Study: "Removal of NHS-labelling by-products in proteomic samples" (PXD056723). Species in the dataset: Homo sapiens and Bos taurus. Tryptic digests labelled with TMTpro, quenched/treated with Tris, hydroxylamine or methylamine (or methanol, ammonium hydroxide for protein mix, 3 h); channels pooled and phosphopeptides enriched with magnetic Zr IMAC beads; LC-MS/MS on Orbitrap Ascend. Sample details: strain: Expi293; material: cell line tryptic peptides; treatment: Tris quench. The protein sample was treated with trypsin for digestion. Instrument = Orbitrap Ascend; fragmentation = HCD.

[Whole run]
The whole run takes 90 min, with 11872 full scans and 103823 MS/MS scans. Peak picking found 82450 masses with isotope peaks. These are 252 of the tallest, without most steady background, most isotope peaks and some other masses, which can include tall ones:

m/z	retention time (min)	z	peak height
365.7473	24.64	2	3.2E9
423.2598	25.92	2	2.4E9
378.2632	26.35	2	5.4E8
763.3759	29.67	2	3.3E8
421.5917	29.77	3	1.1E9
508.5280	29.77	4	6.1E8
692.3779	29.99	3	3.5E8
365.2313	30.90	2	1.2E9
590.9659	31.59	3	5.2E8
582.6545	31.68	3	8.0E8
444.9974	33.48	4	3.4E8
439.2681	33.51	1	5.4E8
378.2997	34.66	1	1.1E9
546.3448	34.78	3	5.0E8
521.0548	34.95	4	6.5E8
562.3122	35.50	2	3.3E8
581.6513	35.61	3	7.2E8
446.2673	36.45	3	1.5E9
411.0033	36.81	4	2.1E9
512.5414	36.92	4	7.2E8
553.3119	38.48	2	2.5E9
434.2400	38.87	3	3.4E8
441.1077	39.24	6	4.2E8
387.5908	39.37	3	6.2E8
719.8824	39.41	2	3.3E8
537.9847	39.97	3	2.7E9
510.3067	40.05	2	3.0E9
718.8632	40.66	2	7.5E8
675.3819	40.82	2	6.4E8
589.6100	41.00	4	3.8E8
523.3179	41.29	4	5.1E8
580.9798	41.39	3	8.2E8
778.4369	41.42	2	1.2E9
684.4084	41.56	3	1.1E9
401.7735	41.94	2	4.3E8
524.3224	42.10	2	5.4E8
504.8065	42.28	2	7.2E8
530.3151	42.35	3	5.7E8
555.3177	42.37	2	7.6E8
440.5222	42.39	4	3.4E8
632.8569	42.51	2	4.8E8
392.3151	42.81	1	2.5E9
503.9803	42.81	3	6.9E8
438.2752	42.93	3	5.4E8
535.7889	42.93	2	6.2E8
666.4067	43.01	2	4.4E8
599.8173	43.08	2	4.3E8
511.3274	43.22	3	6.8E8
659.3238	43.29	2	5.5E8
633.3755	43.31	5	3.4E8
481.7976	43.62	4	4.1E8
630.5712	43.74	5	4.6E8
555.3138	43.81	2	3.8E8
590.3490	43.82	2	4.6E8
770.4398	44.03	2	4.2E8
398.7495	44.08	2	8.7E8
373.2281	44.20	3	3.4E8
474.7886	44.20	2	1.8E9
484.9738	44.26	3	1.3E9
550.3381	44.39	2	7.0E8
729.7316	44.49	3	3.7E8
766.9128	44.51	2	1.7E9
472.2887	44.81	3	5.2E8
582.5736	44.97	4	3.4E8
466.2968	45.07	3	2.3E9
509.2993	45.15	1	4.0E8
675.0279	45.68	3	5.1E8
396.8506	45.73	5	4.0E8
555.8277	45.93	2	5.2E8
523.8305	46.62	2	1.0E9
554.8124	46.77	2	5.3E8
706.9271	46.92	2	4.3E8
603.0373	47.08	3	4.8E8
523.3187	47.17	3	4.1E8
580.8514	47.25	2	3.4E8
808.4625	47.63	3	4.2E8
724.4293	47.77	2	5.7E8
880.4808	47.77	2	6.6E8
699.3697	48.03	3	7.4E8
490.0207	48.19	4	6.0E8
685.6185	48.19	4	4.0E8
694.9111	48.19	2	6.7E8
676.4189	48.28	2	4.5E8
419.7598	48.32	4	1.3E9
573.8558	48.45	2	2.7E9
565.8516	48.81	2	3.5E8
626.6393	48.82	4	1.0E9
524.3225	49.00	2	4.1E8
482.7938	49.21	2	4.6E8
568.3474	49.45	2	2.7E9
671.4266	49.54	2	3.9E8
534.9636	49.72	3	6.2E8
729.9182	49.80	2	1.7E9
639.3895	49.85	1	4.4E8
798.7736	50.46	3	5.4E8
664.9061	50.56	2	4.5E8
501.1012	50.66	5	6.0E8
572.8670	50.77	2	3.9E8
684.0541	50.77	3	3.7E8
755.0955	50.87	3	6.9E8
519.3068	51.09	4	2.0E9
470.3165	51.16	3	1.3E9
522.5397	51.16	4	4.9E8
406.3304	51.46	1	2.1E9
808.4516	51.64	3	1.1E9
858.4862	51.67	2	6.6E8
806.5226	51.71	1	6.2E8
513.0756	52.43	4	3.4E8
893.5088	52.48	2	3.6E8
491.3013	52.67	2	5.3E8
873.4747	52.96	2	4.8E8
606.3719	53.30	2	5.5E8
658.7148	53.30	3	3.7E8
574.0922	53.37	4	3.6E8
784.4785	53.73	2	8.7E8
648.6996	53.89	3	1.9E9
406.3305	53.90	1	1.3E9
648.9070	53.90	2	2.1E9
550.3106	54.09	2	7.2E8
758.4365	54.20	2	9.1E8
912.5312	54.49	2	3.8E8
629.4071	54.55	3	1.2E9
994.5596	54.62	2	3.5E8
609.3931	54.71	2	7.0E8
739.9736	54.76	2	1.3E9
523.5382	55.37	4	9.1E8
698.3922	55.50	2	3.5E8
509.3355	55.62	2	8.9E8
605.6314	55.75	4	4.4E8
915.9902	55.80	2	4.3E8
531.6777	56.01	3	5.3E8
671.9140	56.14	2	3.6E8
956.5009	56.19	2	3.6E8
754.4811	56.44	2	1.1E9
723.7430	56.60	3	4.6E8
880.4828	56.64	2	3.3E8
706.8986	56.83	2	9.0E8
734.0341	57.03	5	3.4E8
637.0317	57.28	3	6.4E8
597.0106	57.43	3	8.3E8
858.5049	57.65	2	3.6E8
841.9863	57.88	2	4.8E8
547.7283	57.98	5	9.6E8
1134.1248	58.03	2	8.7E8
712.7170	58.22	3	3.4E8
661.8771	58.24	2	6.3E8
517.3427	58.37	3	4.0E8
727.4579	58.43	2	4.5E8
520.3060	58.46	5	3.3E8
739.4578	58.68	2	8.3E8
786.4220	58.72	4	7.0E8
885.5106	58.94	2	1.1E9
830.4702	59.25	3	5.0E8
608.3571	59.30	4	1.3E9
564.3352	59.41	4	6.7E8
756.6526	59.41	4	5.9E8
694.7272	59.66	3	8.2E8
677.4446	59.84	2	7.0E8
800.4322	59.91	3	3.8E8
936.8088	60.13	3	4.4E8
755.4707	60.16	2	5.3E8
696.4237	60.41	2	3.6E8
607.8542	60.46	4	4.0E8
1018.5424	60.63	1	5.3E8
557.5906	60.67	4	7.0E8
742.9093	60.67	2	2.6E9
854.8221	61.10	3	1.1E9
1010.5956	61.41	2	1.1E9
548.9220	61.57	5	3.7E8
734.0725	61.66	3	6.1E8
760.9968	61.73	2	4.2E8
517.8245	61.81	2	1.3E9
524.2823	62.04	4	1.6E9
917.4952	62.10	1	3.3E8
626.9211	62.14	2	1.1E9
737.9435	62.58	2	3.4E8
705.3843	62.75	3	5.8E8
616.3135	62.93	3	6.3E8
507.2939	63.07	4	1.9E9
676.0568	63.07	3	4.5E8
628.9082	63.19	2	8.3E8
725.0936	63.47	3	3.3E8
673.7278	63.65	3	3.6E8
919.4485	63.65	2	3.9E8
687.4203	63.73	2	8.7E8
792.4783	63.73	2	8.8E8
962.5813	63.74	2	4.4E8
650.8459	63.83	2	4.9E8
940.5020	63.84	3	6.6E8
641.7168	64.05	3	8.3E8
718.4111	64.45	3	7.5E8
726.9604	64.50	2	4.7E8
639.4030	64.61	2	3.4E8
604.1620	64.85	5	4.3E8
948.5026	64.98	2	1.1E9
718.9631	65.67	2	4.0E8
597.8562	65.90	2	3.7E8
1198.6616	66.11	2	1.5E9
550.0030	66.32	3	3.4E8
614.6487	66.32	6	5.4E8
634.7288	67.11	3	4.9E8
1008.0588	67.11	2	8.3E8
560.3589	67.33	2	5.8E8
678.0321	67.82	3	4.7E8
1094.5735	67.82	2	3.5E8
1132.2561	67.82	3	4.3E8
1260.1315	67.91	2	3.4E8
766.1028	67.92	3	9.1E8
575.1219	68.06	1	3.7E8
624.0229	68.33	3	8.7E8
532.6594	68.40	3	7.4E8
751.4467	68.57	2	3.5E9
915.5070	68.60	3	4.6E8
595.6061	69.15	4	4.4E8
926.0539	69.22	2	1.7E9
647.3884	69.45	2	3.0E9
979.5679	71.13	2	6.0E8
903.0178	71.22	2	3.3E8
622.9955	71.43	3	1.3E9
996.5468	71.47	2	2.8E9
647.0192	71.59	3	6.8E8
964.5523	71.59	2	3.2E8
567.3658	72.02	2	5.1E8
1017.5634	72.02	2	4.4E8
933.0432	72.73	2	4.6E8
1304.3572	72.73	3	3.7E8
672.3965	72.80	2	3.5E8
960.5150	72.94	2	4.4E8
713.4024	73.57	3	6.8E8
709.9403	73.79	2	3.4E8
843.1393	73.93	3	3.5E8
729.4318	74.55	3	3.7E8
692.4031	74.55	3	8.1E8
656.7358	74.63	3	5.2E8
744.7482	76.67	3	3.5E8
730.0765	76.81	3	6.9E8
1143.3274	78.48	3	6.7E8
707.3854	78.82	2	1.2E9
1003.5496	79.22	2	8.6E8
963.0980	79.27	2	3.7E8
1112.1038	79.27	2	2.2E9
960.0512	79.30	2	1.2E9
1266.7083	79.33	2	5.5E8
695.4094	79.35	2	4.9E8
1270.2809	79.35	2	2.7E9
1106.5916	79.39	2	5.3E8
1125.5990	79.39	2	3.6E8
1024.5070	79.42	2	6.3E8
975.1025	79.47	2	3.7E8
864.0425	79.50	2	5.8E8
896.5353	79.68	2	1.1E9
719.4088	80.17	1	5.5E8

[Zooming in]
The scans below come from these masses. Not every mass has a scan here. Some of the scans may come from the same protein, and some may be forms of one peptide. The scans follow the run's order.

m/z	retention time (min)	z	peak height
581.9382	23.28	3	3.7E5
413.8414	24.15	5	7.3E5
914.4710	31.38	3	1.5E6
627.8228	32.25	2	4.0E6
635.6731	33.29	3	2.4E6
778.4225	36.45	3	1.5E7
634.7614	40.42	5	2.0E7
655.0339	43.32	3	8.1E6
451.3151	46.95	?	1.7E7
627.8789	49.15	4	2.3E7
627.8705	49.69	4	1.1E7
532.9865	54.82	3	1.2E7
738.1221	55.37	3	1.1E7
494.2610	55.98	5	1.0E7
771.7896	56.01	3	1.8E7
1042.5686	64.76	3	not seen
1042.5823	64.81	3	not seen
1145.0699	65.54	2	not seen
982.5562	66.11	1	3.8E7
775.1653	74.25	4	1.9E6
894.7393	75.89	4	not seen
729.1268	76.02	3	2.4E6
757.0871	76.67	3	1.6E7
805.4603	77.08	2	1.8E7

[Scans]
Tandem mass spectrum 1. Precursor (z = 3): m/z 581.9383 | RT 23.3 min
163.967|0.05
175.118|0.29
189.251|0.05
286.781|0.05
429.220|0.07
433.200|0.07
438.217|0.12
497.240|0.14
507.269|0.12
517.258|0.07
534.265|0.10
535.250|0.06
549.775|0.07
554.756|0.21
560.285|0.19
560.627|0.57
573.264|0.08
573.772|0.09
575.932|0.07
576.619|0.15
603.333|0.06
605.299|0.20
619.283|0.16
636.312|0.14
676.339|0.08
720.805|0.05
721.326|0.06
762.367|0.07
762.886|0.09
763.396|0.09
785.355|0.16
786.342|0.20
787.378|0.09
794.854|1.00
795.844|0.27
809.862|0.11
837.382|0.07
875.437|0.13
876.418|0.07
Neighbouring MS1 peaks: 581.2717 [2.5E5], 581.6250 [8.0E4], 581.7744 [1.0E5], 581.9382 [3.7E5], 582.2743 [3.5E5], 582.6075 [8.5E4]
Best hit: (tmtpro)-SDEDRYQNGAER, 0.70; else something else, 0.30
Fragment assignments:
175.118 y1
497.240 y8^2+
507.269 b2
554.756 y9^2+
575.932 precursor-H2O^3+
619.283 y10^2+
636.312 b3
785.355 b11^2+
837.382 y7

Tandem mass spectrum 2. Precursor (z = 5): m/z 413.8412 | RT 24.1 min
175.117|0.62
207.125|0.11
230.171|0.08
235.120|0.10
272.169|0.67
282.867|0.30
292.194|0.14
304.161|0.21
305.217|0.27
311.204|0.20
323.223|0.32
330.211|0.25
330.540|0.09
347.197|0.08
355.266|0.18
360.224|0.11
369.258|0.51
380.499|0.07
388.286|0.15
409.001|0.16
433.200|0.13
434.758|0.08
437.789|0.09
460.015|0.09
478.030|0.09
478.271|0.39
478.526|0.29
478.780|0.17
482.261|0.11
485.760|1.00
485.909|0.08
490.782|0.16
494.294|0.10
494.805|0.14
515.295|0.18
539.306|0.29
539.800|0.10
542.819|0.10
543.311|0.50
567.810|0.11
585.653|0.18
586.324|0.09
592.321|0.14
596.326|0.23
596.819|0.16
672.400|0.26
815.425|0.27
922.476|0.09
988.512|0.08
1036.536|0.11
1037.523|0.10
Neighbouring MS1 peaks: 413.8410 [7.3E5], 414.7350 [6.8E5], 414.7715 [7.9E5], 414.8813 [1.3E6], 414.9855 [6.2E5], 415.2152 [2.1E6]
Best hit: (tmtpro)-K(tmtpro)HGGPK(tmtpro)DEER, 0.99
Fragment assignments:
175.117 y1
292.194 b2^3+
304.161 y2
311.204 b3^3+
330.211 b4^3+
369.258 b1^2+
433.200 y3
437.789 b2^2+
482.261 y5-NH3^2+
494.805 b4^2+
539.306 y6^2+
567.810 y7^2+
596.326 y8^2+

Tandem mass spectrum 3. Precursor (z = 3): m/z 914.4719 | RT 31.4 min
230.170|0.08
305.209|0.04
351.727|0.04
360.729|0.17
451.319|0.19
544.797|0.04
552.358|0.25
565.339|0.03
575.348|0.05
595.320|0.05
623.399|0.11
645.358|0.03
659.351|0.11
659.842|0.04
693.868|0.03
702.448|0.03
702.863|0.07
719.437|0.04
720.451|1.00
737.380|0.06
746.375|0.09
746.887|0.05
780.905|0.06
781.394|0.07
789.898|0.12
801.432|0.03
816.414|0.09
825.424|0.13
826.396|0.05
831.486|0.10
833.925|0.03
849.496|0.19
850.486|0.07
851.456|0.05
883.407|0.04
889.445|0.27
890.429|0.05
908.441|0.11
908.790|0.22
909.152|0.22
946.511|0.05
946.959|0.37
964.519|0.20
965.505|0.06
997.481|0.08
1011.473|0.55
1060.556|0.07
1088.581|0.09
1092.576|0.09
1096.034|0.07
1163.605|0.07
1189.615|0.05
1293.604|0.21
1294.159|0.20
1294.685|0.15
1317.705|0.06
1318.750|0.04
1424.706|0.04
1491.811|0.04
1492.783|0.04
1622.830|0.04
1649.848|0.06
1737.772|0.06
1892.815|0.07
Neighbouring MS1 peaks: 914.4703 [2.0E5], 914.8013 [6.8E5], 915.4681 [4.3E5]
Best hit: (tmtpro)-RNPETSVTQSSSAQDEPATK(tmtpro), 0.99
Fragment assignments:
305.209 intact tag
351.727 y4-H2O^2+
360.729 y4^2+
451.319 y1
544.797 b7^2+
552.358 y2
575.348 b2
595.320 b8^2+
623.399 y3
659.351 b9^2+
693.868 b10-H2O^2+
702.448 y4-H2O
702.863 b10^2+
720.451 y4
737.380 b11-H2O^2+
746.375 b11^2+
780.905 b12-H2O^2+
781.394 b12-NH3^2+
789.898 b12^2+
801.432 b4
816.414 b13-H2O^2+
825.424 b13^2+
831.486 y5-H2O
849.496 y5
889.445 b14^2+
908.790 precursor-NH3^3+
946.511 y6-H2O
946.959 b15^2+
964.519 y6
1011.473 b16^2+
1088.581 b7
1092.576 y7
1163.605 y8
1189.615 b8
1317.705 b9
1424.706 y11
1649.848 b13

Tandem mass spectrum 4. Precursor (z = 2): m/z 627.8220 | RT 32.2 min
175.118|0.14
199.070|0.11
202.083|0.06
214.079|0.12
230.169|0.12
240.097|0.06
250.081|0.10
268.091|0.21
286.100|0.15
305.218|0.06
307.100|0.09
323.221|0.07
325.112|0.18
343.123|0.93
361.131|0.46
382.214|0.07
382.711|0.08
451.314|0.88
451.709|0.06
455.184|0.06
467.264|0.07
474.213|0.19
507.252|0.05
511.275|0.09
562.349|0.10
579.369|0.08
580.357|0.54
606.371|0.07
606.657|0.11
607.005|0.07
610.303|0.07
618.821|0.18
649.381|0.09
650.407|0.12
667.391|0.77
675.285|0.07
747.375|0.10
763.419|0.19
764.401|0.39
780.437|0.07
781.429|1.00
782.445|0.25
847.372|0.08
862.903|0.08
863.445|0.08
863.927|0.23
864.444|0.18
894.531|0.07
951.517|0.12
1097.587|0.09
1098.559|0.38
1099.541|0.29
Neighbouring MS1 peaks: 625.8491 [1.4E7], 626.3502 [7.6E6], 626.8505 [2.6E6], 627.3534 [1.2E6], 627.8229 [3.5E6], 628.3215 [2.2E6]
Best hit: (ac)-SSSGLNSEK(tmtpro), 0.99
Fragment assignments:
199.070 b2-H2O
286.100 b3-H2O
343.123 b4-H2O
361.131 b4
382.214 y4-H2O^2+
382.711 y4-NH3^2+
451.314 y1
467.264 y6-H2O^2+
474.213 b5
511.275 y7-NH3^2+
562.349 y2-H2O
580.357 y2
618.821 precursor-H2O^2+
649.381 y3-H2O
667.391 y3
675.285 b7
763.419 y4-H2O
764.401 y4-NH3
781.429 y4

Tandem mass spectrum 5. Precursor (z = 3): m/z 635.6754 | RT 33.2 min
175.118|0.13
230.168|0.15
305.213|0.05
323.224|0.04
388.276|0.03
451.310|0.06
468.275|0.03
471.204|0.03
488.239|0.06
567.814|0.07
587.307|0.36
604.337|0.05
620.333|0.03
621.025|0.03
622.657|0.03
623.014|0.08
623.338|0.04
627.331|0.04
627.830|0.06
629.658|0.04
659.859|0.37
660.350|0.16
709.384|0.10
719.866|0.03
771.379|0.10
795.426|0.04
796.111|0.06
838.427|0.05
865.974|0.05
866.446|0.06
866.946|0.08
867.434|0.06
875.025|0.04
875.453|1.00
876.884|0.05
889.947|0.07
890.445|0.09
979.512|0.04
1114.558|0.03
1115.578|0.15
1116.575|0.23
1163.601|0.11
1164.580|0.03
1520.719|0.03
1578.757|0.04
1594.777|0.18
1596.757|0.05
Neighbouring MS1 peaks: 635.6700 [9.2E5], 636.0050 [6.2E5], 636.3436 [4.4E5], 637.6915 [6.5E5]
Best hit: (tmtpro)-YTSDK(tmtpro)DVPSER, 0.95
Fragment assignments:
175.118 y1
305.213 intact tag
468.275 b1
488.239 y4
567.814 y7^2+
587.307 y5
659.859 b6^2+
660.350 y9-NH3^2+
709.384 b7^2+
771.379 b4
865.974 b10^2+

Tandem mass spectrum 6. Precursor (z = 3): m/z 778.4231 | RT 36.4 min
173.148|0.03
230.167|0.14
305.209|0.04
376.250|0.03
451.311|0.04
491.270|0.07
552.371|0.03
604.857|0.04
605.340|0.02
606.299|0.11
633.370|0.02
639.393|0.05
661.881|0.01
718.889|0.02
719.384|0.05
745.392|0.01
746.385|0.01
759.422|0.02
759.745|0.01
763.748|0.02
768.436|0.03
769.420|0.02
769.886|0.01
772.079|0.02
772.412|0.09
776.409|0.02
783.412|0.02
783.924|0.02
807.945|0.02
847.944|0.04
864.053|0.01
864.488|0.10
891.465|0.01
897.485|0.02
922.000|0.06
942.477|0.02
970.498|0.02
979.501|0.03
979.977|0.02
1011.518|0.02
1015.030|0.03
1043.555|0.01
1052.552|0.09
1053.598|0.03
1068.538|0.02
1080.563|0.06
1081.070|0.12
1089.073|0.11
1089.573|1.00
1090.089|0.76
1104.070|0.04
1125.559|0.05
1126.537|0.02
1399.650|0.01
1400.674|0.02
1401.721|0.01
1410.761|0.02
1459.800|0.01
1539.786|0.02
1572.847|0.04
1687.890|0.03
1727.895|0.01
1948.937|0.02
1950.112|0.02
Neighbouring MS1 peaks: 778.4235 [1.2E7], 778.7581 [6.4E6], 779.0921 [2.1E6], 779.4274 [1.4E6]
Best hit: (tmtpro)-ADDLGK(tmtpro)GGNEESTK(tmtpro), 0.99
Fragment assignments:
376.250 b1
451.311 y1
491.270 b2
552.371 y2
604.857 b6^2+
606.299 b3
633.370 b7^2+
639.393 y3
661.881 b8^2+
718.889 b9^2+
719.384 b4
768.436 y4
772.412 precursor-H2O^3+
776.409 b5
783.412 b10^2+
807.945 y10^2+
847.944 b11^2+
864.488 y11^2+
891.465 b12^2+
897.485 y5
922.000 y12^2+
970.498 y13-H2O^2+
979.501 y13^2+
1011.518 y6
1068.538 y7
1125.559 y8

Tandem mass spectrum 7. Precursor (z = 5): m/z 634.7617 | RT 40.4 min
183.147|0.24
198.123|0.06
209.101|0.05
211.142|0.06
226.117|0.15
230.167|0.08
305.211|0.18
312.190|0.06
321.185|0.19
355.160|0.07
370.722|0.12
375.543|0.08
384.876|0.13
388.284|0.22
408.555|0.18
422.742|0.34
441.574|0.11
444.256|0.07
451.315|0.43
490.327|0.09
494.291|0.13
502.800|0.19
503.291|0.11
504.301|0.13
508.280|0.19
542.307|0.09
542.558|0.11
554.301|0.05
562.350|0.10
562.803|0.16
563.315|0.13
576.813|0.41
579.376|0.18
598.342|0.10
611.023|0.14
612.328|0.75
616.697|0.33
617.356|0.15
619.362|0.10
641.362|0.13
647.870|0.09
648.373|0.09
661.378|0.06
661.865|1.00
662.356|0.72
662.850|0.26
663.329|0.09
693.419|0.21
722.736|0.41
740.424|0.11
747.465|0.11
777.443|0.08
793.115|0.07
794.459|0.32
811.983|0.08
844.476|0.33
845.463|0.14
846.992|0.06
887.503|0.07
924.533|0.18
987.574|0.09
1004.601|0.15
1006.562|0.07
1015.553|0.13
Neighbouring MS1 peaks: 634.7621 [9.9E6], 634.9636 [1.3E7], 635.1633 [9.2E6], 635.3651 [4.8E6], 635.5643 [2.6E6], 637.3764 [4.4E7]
Best hit: (tmtpro)-AQHVFQHAVPQEGK(tmtpro)PITNQK(tmtpro), 0.99
Fragment assignments:
183.147 int. PI-CO
198.123 int. PQ-CO
209.101 int. HA
211.142 int. PI
226.117 int. PQ
305.211 intact tag
312.190 int. PIT
321.185 b3^2+
355.160 int. PQE
370.722 b4^2+
384.876 b7^3+
408.555 b8^3+
441.574 b9^3+
444.256 b5^2+
451.315 y1
490.327 int. GK(tmtpro)
494.291 y6-NH3^2+
502.800 y6^2+
504.301 b2
508.280 b6^2+
562.350 y2-NH3
576.813 b7^2+
579.376 y2
612.328 b8^2+
616.697 y11^3+
641.362 b3
661.865 b9^2+
693.419 y3
722.736 b14^3+
740.424 b4
747.465 y8^2+
777.443 y4-NH3
794.459 y4
811.983 y9^2+
844.476 int. PQEGK(tmtpro)
887.503 b5
924.533 y11^2+
987.574 y6-NH3
1004.601 y6
1015.553 b6

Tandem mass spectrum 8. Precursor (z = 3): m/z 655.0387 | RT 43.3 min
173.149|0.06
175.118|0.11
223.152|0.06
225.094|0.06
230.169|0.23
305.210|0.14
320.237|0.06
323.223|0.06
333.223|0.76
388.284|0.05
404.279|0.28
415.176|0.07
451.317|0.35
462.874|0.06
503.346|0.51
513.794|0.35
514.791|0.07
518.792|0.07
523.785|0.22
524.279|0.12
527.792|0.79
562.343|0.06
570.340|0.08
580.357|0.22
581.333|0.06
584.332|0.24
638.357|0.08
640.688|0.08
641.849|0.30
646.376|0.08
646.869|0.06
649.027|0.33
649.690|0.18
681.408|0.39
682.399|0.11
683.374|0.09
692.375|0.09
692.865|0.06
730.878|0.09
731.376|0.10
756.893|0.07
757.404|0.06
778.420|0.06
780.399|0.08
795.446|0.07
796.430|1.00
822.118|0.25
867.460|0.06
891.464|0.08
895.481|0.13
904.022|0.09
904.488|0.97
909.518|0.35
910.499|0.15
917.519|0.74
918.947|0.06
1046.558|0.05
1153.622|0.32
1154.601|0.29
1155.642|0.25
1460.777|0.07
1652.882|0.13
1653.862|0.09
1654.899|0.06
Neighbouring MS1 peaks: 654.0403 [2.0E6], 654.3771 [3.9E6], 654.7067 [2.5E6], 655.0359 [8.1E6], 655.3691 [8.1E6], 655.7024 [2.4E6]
Best hit: (tmtpro)-VVPTTDHIDTEK(tmtpro), 0.90
Fragment assignments:
305.210 intact tag
404.279 b1
415.176 int. PTTD
451.317 y1
503.346 b2
514.791 y6-H2O^2+
518.792 b7-H2O^2+
523.785 y6^2+
527.792 b7^2+
562.343 y2-H2O
580.357 y2
584.332 b8^2+
641.849 b9^2+
649.027 precursor-H2O^3+
681.408 y3
683.374 b10-H2O^2+
692.375 b10^2+
730.878 y10^2+
731.376 y10^2+ 13C
756.893 b11^2+
778.420 y4-H2O
780.399 y11^2+
796.430 y4
909.518 y5
917.519 b6
1046.558 y6

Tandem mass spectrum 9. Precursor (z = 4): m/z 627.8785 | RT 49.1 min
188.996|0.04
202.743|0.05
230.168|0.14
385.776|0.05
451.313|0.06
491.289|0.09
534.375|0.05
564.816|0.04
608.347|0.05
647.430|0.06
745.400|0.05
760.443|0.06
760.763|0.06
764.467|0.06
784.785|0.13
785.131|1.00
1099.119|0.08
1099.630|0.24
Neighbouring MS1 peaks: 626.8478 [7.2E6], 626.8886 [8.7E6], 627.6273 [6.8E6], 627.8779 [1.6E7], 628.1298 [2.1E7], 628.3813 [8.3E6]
Best hit: (tmtpro)-EK(tmtpro)DFSPEALK(tmtpro)K(tmtpro), 0.90
Fragment assignments:
451.313 y1
491.289 b3^2+
534.375 y4^2+
608.347 b5^2+
647.430 y6^2+
764.467 y8^2+

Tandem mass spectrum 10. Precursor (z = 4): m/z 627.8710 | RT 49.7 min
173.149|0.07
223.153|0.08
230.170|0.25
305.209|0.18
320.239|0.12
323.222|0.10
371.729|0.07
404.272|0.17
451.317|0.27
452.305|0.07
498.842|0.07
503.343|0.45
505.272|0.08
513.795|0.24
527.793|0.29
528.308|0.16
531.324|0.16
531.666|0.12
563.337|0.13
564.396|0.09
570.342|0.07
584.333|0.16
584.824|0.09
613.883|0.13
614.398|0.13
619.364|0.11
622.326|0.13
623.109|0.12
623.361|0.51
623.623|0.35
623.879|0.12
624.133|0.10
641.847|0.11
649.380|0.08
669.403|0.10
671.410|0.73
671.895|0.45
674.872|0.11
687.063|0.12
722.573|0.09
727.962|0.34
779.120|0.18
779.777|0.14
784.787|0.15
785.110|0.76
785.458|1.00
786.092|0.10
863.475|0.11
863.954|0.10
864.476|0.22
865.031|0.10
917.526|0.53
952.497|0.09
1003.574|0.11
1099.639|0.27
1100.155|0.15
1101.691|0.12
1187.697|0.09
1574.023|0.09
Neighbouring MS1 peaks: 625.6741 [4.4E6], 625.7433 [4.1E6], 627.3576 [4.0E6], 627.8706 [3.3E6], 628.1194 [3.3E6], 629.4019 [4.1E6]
Relative to scan 8, the neutral mass is about 545.36 Da heavier. The peaks in common include that scan's b2, b6, b7^2+, b8^2+, b9^2+ and y1. Shifted by that mass, divided by the ion's charge: that scan's y10^2+ to 1003.574 (y12^2+ here).
Best hit: (tmtpro)-VVPTTDHIDTEK(tmtpro)LK(tmtpro), 0.99
Fragment assignments:
451.317 y1
503.343 b2
527.793 b7^2+
531.324 y8^3+
564.396 y2
584.333 b8^2+
623.361 precursor-H2O^4+
623.623 precursor-NH3^4+
623.879 precursor-NH3^4+ 13C
624.133 precursor-NH3^4+ 13C2
641.847 b9^2+
671.410 y6^2+
727.962 y7^2+
917.526 b6
1003.574 y12^2+

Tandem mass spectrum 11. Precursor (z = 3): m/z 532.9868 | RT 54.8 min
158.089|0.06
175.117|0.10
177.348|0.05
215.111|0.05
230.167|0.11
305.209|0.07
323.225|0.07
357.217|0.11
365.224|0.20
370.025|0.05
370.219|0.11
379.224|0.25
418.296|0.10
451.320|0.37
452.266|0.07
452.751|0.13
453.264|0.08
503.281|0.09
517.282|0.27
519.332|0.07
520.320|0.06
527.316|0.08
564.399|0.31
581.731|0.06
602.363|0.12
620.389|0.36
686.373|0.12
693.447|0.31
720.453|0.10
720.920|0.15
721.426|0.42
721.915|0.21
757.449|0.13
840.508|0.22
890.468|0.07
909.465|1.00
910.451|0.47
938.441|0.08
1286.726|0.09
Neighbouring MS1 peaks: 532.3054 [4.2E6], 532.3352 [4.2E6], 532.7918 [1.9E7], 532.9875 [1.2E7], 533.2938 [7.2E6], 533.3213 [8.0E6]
Best hit: (tmtpro)-ITTHFELK(tmtpro), 0.99
Fragment assignments:
370.219 b4-H2O^2+
379.224 b4^2+
418.296 b1
451.320 y1
517.282 b6^2+
527.316 precursor-NH3^3+
564.399 y2
620.389 b3
693.447 y3
757.449 b4
840.508 y4

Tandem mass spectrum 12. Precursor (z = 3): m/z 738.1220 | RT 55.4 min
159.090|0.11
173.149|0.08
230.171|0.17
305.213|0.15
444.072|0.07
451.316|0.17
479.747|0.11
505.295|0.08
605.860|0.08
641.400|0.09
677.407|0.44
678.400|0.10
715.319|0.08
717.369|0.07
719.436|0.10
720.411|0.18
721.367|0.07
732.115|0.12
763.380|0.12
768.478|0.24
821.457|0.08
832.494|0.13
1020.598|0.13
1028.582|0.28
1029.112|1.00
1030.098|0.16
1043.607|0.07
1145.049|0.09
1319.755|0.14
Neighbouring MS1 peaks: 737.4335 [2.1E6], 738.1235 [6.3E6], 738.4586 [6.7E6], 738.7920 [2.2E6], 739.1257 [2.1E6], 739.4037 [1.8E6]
Best hit: (tmtpro)-AEITLVATK(tmtpro)PEK(tmtpro), 0.99
Fragment assignments:
305.213 intact tag
451.316 y1
505.295 b2
641.400 y6^2+
677.407 y3
732.115 precursor-H2O^3+
768.478 b9^2+
832.494 b5

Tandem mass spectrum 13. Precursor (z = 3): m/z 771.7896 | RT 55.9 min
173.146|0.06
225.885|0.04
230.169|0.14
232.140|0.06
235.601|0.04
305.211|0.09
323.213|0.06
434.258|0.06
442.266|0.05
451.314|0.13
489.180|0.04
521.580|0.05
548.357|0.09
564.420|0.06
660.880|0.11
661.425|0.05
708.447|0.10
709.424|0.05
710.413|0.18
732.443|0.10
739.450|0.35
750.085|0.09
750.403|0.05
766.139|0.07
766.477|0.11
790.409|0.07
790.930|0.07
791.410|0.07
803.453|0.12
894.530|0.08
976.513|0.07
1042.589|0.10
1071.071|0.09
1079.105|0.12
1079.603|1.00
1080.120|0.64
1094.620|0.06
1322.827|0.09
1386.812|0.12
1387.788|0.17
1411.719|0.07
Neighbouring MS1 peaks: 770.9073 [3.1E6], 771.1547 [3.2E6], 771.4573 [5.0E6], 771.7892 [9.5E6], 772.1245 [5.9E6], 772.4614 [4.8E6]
Best hit: (tmtpro)-ESNGPVK(tmtpro)VWGSIK(tmtpro), 0.90
Fragment assignments:
305.211 intact tag
434.258 b1
451.314 y1
660.880 b7^2+
708.447 y4
710.413 b8^2+
803.453 b9^2+
894.530 y5

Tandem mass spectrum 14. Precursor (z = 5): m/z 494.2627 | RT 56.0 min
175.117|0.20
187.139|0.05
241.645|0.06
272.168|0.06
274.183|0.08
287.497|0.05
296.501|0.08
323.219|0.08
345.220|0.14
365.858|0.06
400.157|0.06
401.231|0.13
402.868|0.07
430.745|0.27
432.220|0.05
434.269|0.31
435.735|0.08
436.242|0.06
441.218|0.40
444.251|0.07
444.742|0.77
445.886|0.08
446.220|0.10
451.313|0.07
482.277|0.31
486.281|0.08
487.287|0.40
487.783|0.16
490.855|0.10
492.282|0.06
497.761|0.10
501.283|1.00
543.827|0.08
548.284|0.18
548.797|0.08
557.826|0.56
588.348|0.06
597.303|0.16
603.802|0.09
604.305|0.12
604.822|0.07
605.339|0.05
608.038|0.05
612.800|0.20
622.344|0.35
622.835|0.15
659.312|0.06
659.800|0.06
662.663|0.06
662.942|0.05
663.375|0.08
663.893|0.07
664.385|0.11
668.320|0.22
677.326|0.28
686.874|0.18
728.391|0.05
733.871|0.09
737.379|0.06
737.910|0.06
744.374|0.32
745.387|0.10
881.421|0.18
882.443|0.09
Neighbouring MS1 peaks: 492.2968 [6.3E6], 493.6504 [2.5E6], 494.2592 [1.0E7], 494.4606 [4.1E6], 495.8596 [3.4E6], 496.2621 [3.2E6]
Best hit: (tmtpro)-RPENSLLEETLHFDHAVR, 0.98
Fragment assignments:
175.117 y1
241.645 y4^2+
274.183 y2
345.220 y3
365.858 y9^3+
400.157 int. HFD
401.231 b4^2+
432.220 y7-H2O^2+
435.735 b5-H2O^2+
441.218 y7^2+
444.742 b5^2+
482.277 y4
490.855 precursor-NH3^5+
492.282 b6-H2O^2+
497.761 y8^2+
501.283 b6^2+
548.284 y9^2+
557.826 b7^2+
597.303 y5
603.802 y10-H2O^2+
604.305 y10-H2O^2+ 13C
612.800 y10^2+
622.344 b8^2+
662.663 b14^3+
668.320 y11-H2O^2+
677.326 y11^2+
686.874 b9^2+
728.391 b10-H2O^2+
733.871 y12^2+
737.379 b10^2+
744.374 y6
881.421 y7
882.443 y15-NH3^2+

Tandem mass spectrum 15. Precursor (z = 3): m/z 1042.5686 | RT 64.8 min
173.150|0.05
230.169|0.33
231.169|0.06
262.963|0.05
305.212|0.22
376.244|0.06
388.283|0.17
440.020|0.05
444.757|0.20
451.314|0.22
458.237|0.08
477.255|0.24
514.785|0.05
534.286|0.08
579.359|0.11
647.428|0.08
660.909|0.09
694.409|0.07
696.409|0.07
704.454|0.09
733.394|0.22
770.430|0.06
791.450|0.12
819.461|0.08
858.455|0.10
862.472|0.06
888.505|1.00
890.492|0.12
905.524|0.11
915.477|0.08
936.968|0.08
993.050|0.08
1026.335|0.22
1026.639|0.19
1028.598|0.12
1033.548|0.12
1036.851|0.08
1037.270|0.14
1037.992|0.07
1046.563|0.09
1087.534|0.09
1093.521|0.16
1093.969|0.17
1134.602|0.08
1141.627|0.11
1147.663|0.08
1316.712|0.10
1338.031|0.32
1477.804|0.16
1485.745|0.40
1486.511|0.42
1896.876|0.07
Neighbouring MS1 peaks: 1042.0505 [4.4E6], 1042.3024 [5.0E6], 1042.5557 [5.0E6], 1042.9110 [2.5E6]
Best hit: (tmtpro)-GDGPVQGIINFEQK(tmtpro)ESNGPVK(tmtpro), 0.90
Fragment assignments:
305.212 intact tag
444.757 y6-NH3^2+
451.314 y1
477.255 b2
534.286 b3
647.428 y3
704.454 y4
858.455 b6
862.472 y10^2+
888.505 y6-NH3
905.524 y6
915.477 b7
993.050 y12^2+
1046.563 b14^2+
1141.627 b9
1316.712 y19-NH3^2+

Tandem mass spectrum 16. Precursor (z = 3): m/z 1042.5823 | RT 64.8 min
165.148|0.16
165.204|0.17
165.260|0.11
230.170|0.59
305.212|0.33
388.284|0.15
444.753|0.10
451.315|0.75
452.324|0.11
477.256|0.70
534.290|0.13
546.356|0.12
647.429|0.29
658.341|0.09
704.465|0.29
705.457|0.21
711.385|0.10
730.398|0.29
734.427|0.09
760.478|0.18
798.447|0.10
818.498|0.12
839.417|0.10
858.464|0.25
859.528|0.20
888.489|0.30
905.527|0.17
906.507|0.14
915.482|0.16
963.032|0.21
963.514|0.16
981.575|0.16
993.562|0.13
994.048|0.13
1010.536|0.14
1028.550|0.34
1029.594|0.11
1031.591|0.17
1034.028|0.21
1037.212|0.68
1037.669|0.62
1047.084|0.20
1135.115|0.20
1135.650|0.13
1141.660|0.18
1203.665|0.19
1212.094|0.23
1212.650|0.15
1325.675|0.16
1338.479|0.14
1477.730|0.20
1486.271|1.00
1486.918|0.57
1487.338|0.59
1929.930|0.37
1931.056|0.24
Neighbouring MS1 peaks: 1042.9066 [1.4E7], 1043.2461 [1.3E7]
Same precursor as scan 15 and at about the same time. Recurring here: that scan's b2, b3, b6, b7, y1, y3, y4 and y6.
Best hit: (tmtpro)-GDGPVQGIINFEQK(tmtpro)ESNGPVK(tmtpro), 0.99
Fragment assignments:
305.212 intact tag
444.753 y6-NH3^2+
451.315 y1
477.256 b2
534.290 b3
647.429 y3
704.465 y4
730.398 b5
818.498 y5
858.464 b6
888.489 y6-NH3
905.527 y6
915.482 b7
1010.536 b8-H2O
1028.550 b8
1141.660 b9

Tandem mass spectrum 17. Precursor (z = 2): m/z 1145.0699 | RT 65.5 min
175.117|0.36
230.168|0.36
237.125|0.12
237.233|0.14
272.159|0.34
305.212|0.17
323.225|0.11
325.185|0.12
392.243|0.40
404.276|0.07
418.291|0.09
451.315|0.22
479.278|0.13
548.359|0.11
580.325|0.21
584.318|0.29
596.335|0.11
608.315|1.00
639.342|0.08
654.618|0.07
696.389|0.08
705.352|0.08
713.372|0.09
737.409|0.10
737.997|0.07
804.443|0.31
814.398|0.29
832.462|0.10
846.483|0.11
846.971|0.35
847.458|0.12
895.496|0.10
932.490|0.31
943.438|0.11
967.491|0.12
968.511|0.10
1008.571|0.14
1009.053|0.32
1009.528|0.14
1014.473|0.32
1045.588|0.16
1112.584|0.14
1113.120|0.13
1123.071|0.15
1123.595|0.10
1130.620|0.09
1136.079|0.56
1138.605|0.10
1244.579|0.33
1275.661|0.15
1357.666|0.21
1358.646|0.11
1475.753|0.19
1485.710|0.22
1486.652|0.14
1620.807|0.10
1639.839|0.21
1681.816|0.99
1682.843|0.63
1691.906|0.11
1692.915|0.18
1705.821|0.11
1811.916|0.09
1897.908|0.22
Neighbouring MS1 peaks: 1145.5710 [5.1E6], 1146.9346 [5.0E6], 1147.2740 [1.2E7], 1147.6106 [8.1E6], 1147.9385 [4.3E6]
Best hit: (tmtpro)-SSEPVQLTEAETEYFVR, 0.99
Fragment assignments:
175.117 y1
305.212 intact tag
325.185 int. PVQ
392.243 b1
479.278 b2
580.325 a3
584.318 y4
608.315 b3
713.372 y5
804.443 b5
814.398 y6
932.490 b6
943.438 y7
1014.473 y8
1045.588 b7
1136.079 precursor-H2O^2+
1244.579 y10
1275.661 b9
1357.666 y11
1475.753 b11
1485.710 y12
1681.816 y14
1705.821 b13
1897.908 y16

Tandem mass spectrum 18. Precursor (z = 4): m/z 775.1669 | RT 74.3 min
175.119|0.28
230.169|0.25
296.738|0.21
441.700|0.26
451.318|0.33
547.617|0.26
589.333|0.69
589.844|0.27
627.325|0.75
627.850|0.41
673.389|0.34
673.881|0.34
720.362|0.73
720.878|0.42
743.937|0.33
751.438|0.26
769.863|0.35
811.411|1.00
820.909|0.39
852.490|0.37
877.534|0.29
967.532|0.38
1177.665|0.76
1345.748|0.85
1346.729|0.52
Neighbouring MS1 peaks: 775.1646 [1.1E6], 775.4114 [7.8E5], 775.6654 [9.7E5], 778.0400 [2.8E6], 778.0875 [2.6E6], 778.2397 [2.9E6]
Best hit: (tmtpro)-EPAIHSEGQWVTLPAPLDTINVHLR, 0.90
Fragment assignments:
175.119 y1
589.333 y10^2+
627.325 b9^2+
673.389 y12^2+
720.362 b10^2+
811.411 b12-H2O^2+
852.490 b5
967.532 y8
1177.665 y10
1345.748 y12

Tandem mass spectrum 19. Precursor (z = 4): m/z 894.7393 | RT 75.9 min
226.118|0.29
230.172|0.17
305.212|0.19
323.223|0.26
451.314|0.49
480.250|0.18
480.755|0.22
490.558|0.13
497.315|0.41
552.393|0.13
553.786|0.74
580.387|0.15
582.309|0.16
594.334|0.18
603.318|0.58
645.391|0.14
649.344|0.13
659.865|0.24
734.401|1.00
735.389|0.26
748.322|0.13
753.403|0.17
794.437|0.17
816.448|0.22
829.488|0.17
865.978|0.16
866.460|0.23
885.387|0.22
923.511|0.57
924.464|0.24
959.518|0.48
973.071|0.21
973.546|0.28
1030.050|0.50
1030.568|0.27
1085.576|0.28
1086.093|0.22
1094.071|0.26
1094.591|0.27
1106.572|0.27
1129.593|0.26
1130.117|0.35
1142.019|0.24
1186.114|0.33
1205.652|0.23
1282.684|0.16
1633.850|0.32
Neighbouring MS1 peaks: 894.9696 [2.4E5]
Best hit: (tmtpro)-LNSDPQFVLAQNVGTTHDLLDIC(cam)LK(tmtpro)R, 0.90
Fragment assignments:
305.212 intact tag
497.315 y5^2+
734.401 b4
753.403 y17^3+
923.511 y13^2+
959.518 b6
1030.050 y15^2+
1085.576 y16-NH3^2+
1106.572 b7
1205.652 b8

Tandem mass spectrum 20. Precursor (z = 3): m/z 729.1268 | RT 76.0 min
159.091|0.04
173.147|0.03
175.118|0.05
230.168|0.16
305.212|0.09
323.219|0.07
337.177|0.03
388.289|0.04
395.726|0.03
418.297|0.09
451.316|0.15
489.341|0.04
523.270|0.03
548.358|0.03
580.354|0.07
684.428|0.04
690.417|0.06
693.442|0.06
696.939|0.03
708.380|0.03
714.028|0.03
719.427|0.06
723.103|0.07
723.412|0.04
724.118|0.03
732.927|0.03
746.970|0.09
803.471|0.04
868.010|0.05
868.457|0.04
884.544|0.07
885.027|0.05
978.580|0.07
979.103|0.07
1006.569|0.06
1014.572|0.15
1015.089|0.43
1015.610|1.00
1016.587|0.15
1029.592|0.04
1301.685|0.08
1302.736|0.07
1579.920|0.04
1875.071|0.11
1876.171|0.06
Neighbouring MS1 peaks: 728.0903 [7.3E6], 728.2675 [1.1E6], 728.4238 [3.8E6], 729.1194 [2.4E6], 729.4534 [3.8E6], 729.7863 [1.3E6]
Best hit: (tmtpro)-IASLEK(tmtpro)ELLEK(tmtpro), 0.75; else something else, 0.25
Fragment assignments:
305.212 intact tag
418.297 b1
451.316 y1
489.341 b2
580.354 y2
684.428 y6^2+
690.417 b7^2+
693.442 y3
723.103 precursor-H2O^3+
746.970 b8^2+
868.010 b10^2+
884.544 y10^2+

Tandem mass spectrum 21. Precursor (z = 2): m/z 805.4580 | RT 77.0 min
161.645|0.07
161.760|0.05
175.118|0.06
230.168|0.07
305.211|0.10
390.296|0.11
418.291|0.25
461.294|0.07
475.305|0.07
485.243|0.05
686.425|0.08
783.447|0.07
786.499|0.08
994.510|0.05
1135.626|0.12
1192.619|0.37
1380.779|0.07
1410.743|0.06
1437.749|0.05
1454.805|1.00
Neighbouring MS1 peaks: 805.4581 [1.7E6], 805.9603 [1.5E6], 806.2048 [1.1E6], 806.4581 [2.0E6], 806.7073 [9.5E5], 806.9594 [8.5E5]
Best hit: (tmtpro)-IGPITPLEFYR, 0.85; else something else, 0.15
Fragment assignments:
175.118 y1
305.211 intact tag
390.296 a1
418.291 b1
485.243 y3
786.499 b5
1135.626 y9
1192.619 y10

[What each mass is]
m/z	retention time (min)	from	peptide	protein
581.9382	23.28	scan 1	(tmtpro)-SDEDRYQNGAER (uncertain)	CWC22, if the peptide is right
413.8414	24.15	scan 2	(tmtpro)-K(tmtpro)HGGPK(tmtpro)DEER	SOD1
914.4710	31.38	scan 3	(tmtpro)-RNPETSVTQSSSAQDEPATK(tmtpro)	CWC22
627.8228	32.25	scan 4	(ac)-SSSGLNSEK(tmtpro)	BLMH
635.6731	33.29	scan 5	(tmtpro)-YTSDK(tmtpro)DVPSER	CWC22
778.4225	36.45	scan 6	(tmtpro)-ADDLGK(tmtpro)GGNEESTK(tmtpro)	SOD1
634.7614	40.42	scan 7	(tmtpro)-AQHVFQHAVPQEGK(tmtpro)PITNQK(tmtpro)	BLMH
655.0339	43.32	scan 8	(tmtpro)-VVPTTDHIDTEK(tmtpro)	TIPRL
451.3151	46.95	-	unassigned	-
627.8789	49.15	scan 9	(tmtpro)-EK(tmtpro)DFSPEALK(tmtpro)K(tmtpro)	EIF3H
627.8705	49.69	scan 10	(tmtpro)-VVPTTDHIDTEK(tmtpro)LK(tmtpro)	TIPRL
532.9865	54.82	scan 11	(tmtpro)-ITTHFELK(tmtpro)	AK3
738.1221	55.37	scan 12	(tmtpro)-AEITLVATK(tmtpro)PEK(tmtpro)	COPG2
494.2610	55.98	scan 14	(tmtpro)-RPENSLLEETLHFDHAVR	MPHOSPH10
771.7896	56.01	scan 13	(tmtpro)-ESNGPVK(tmtpro)VWGSIK(tmtpro)	SOD1
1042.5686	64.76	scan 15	(tmtpro)-GDGPVQGIINFEQK(tmtpro)ESNGPVK(tmtpro)	SOD1
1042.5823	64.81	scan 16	(tmtpro)-GDGPVQGIINFEQK(tmtpro)ESNGPVK(tmtpro)	SOD1
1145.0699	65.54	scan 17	(tmtpro)-SSEPVQLTEAETEYFVR	COPG2
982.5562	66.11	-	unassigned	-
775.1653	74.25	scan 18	(tmtpro)-EPAIHSEGQWVTLPAPLDTINVHLR	GAA
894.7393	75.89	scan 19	(tmtpro)-LNSDPQFVLAQNVGTTHDLLDIC(cam)LK(tmtpro)R	BLMH
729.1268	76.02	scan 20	(tmtpro)-IASLEK(tmtpro)ELLEK(tmtpro) (uncertain)	MPHOSPH10, if the peptide is right
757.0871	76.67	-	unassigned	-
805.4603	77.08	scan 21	(tmtpro)-IGPITPLEFYR	BLMH

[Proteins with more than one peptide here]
- Scans 2, 6, 13, 15 and 16: 4 peptides of Superoxide dismutase [Cu-Zn] (SOD1, P00441). These scans cover residues 11-37, 71-80 and 124-137 of its 154 residues.
- Scans 3 and 5: 2 peptides of Pre-mRNA-splicing factor CWC22 homolog (CWC22, Q9HCG8). These scans cover residues 97-116 and 784-794 of its 908 residues. Scan 1 may belong here too.
- Scans 4, 7, 19 and 21: 4 peptides of Bleomycin hydrolase (BLMH, Q13867). These scans cover residues 2-10, 18-43, 49-68 and 245-255 of its 455 residues.
- Scans 8 and 10: 2 peptides of TIP41-like protein (TIPRL, O75663). These scans cover residues 129-142 of its 272 residues.
- Scans 12 and 17: 2 peptides of Coatomer subunit gamma-2 (COPG2, Q9UBF2). These scans cover residues 591-602 and 630-646 of its 871 residues.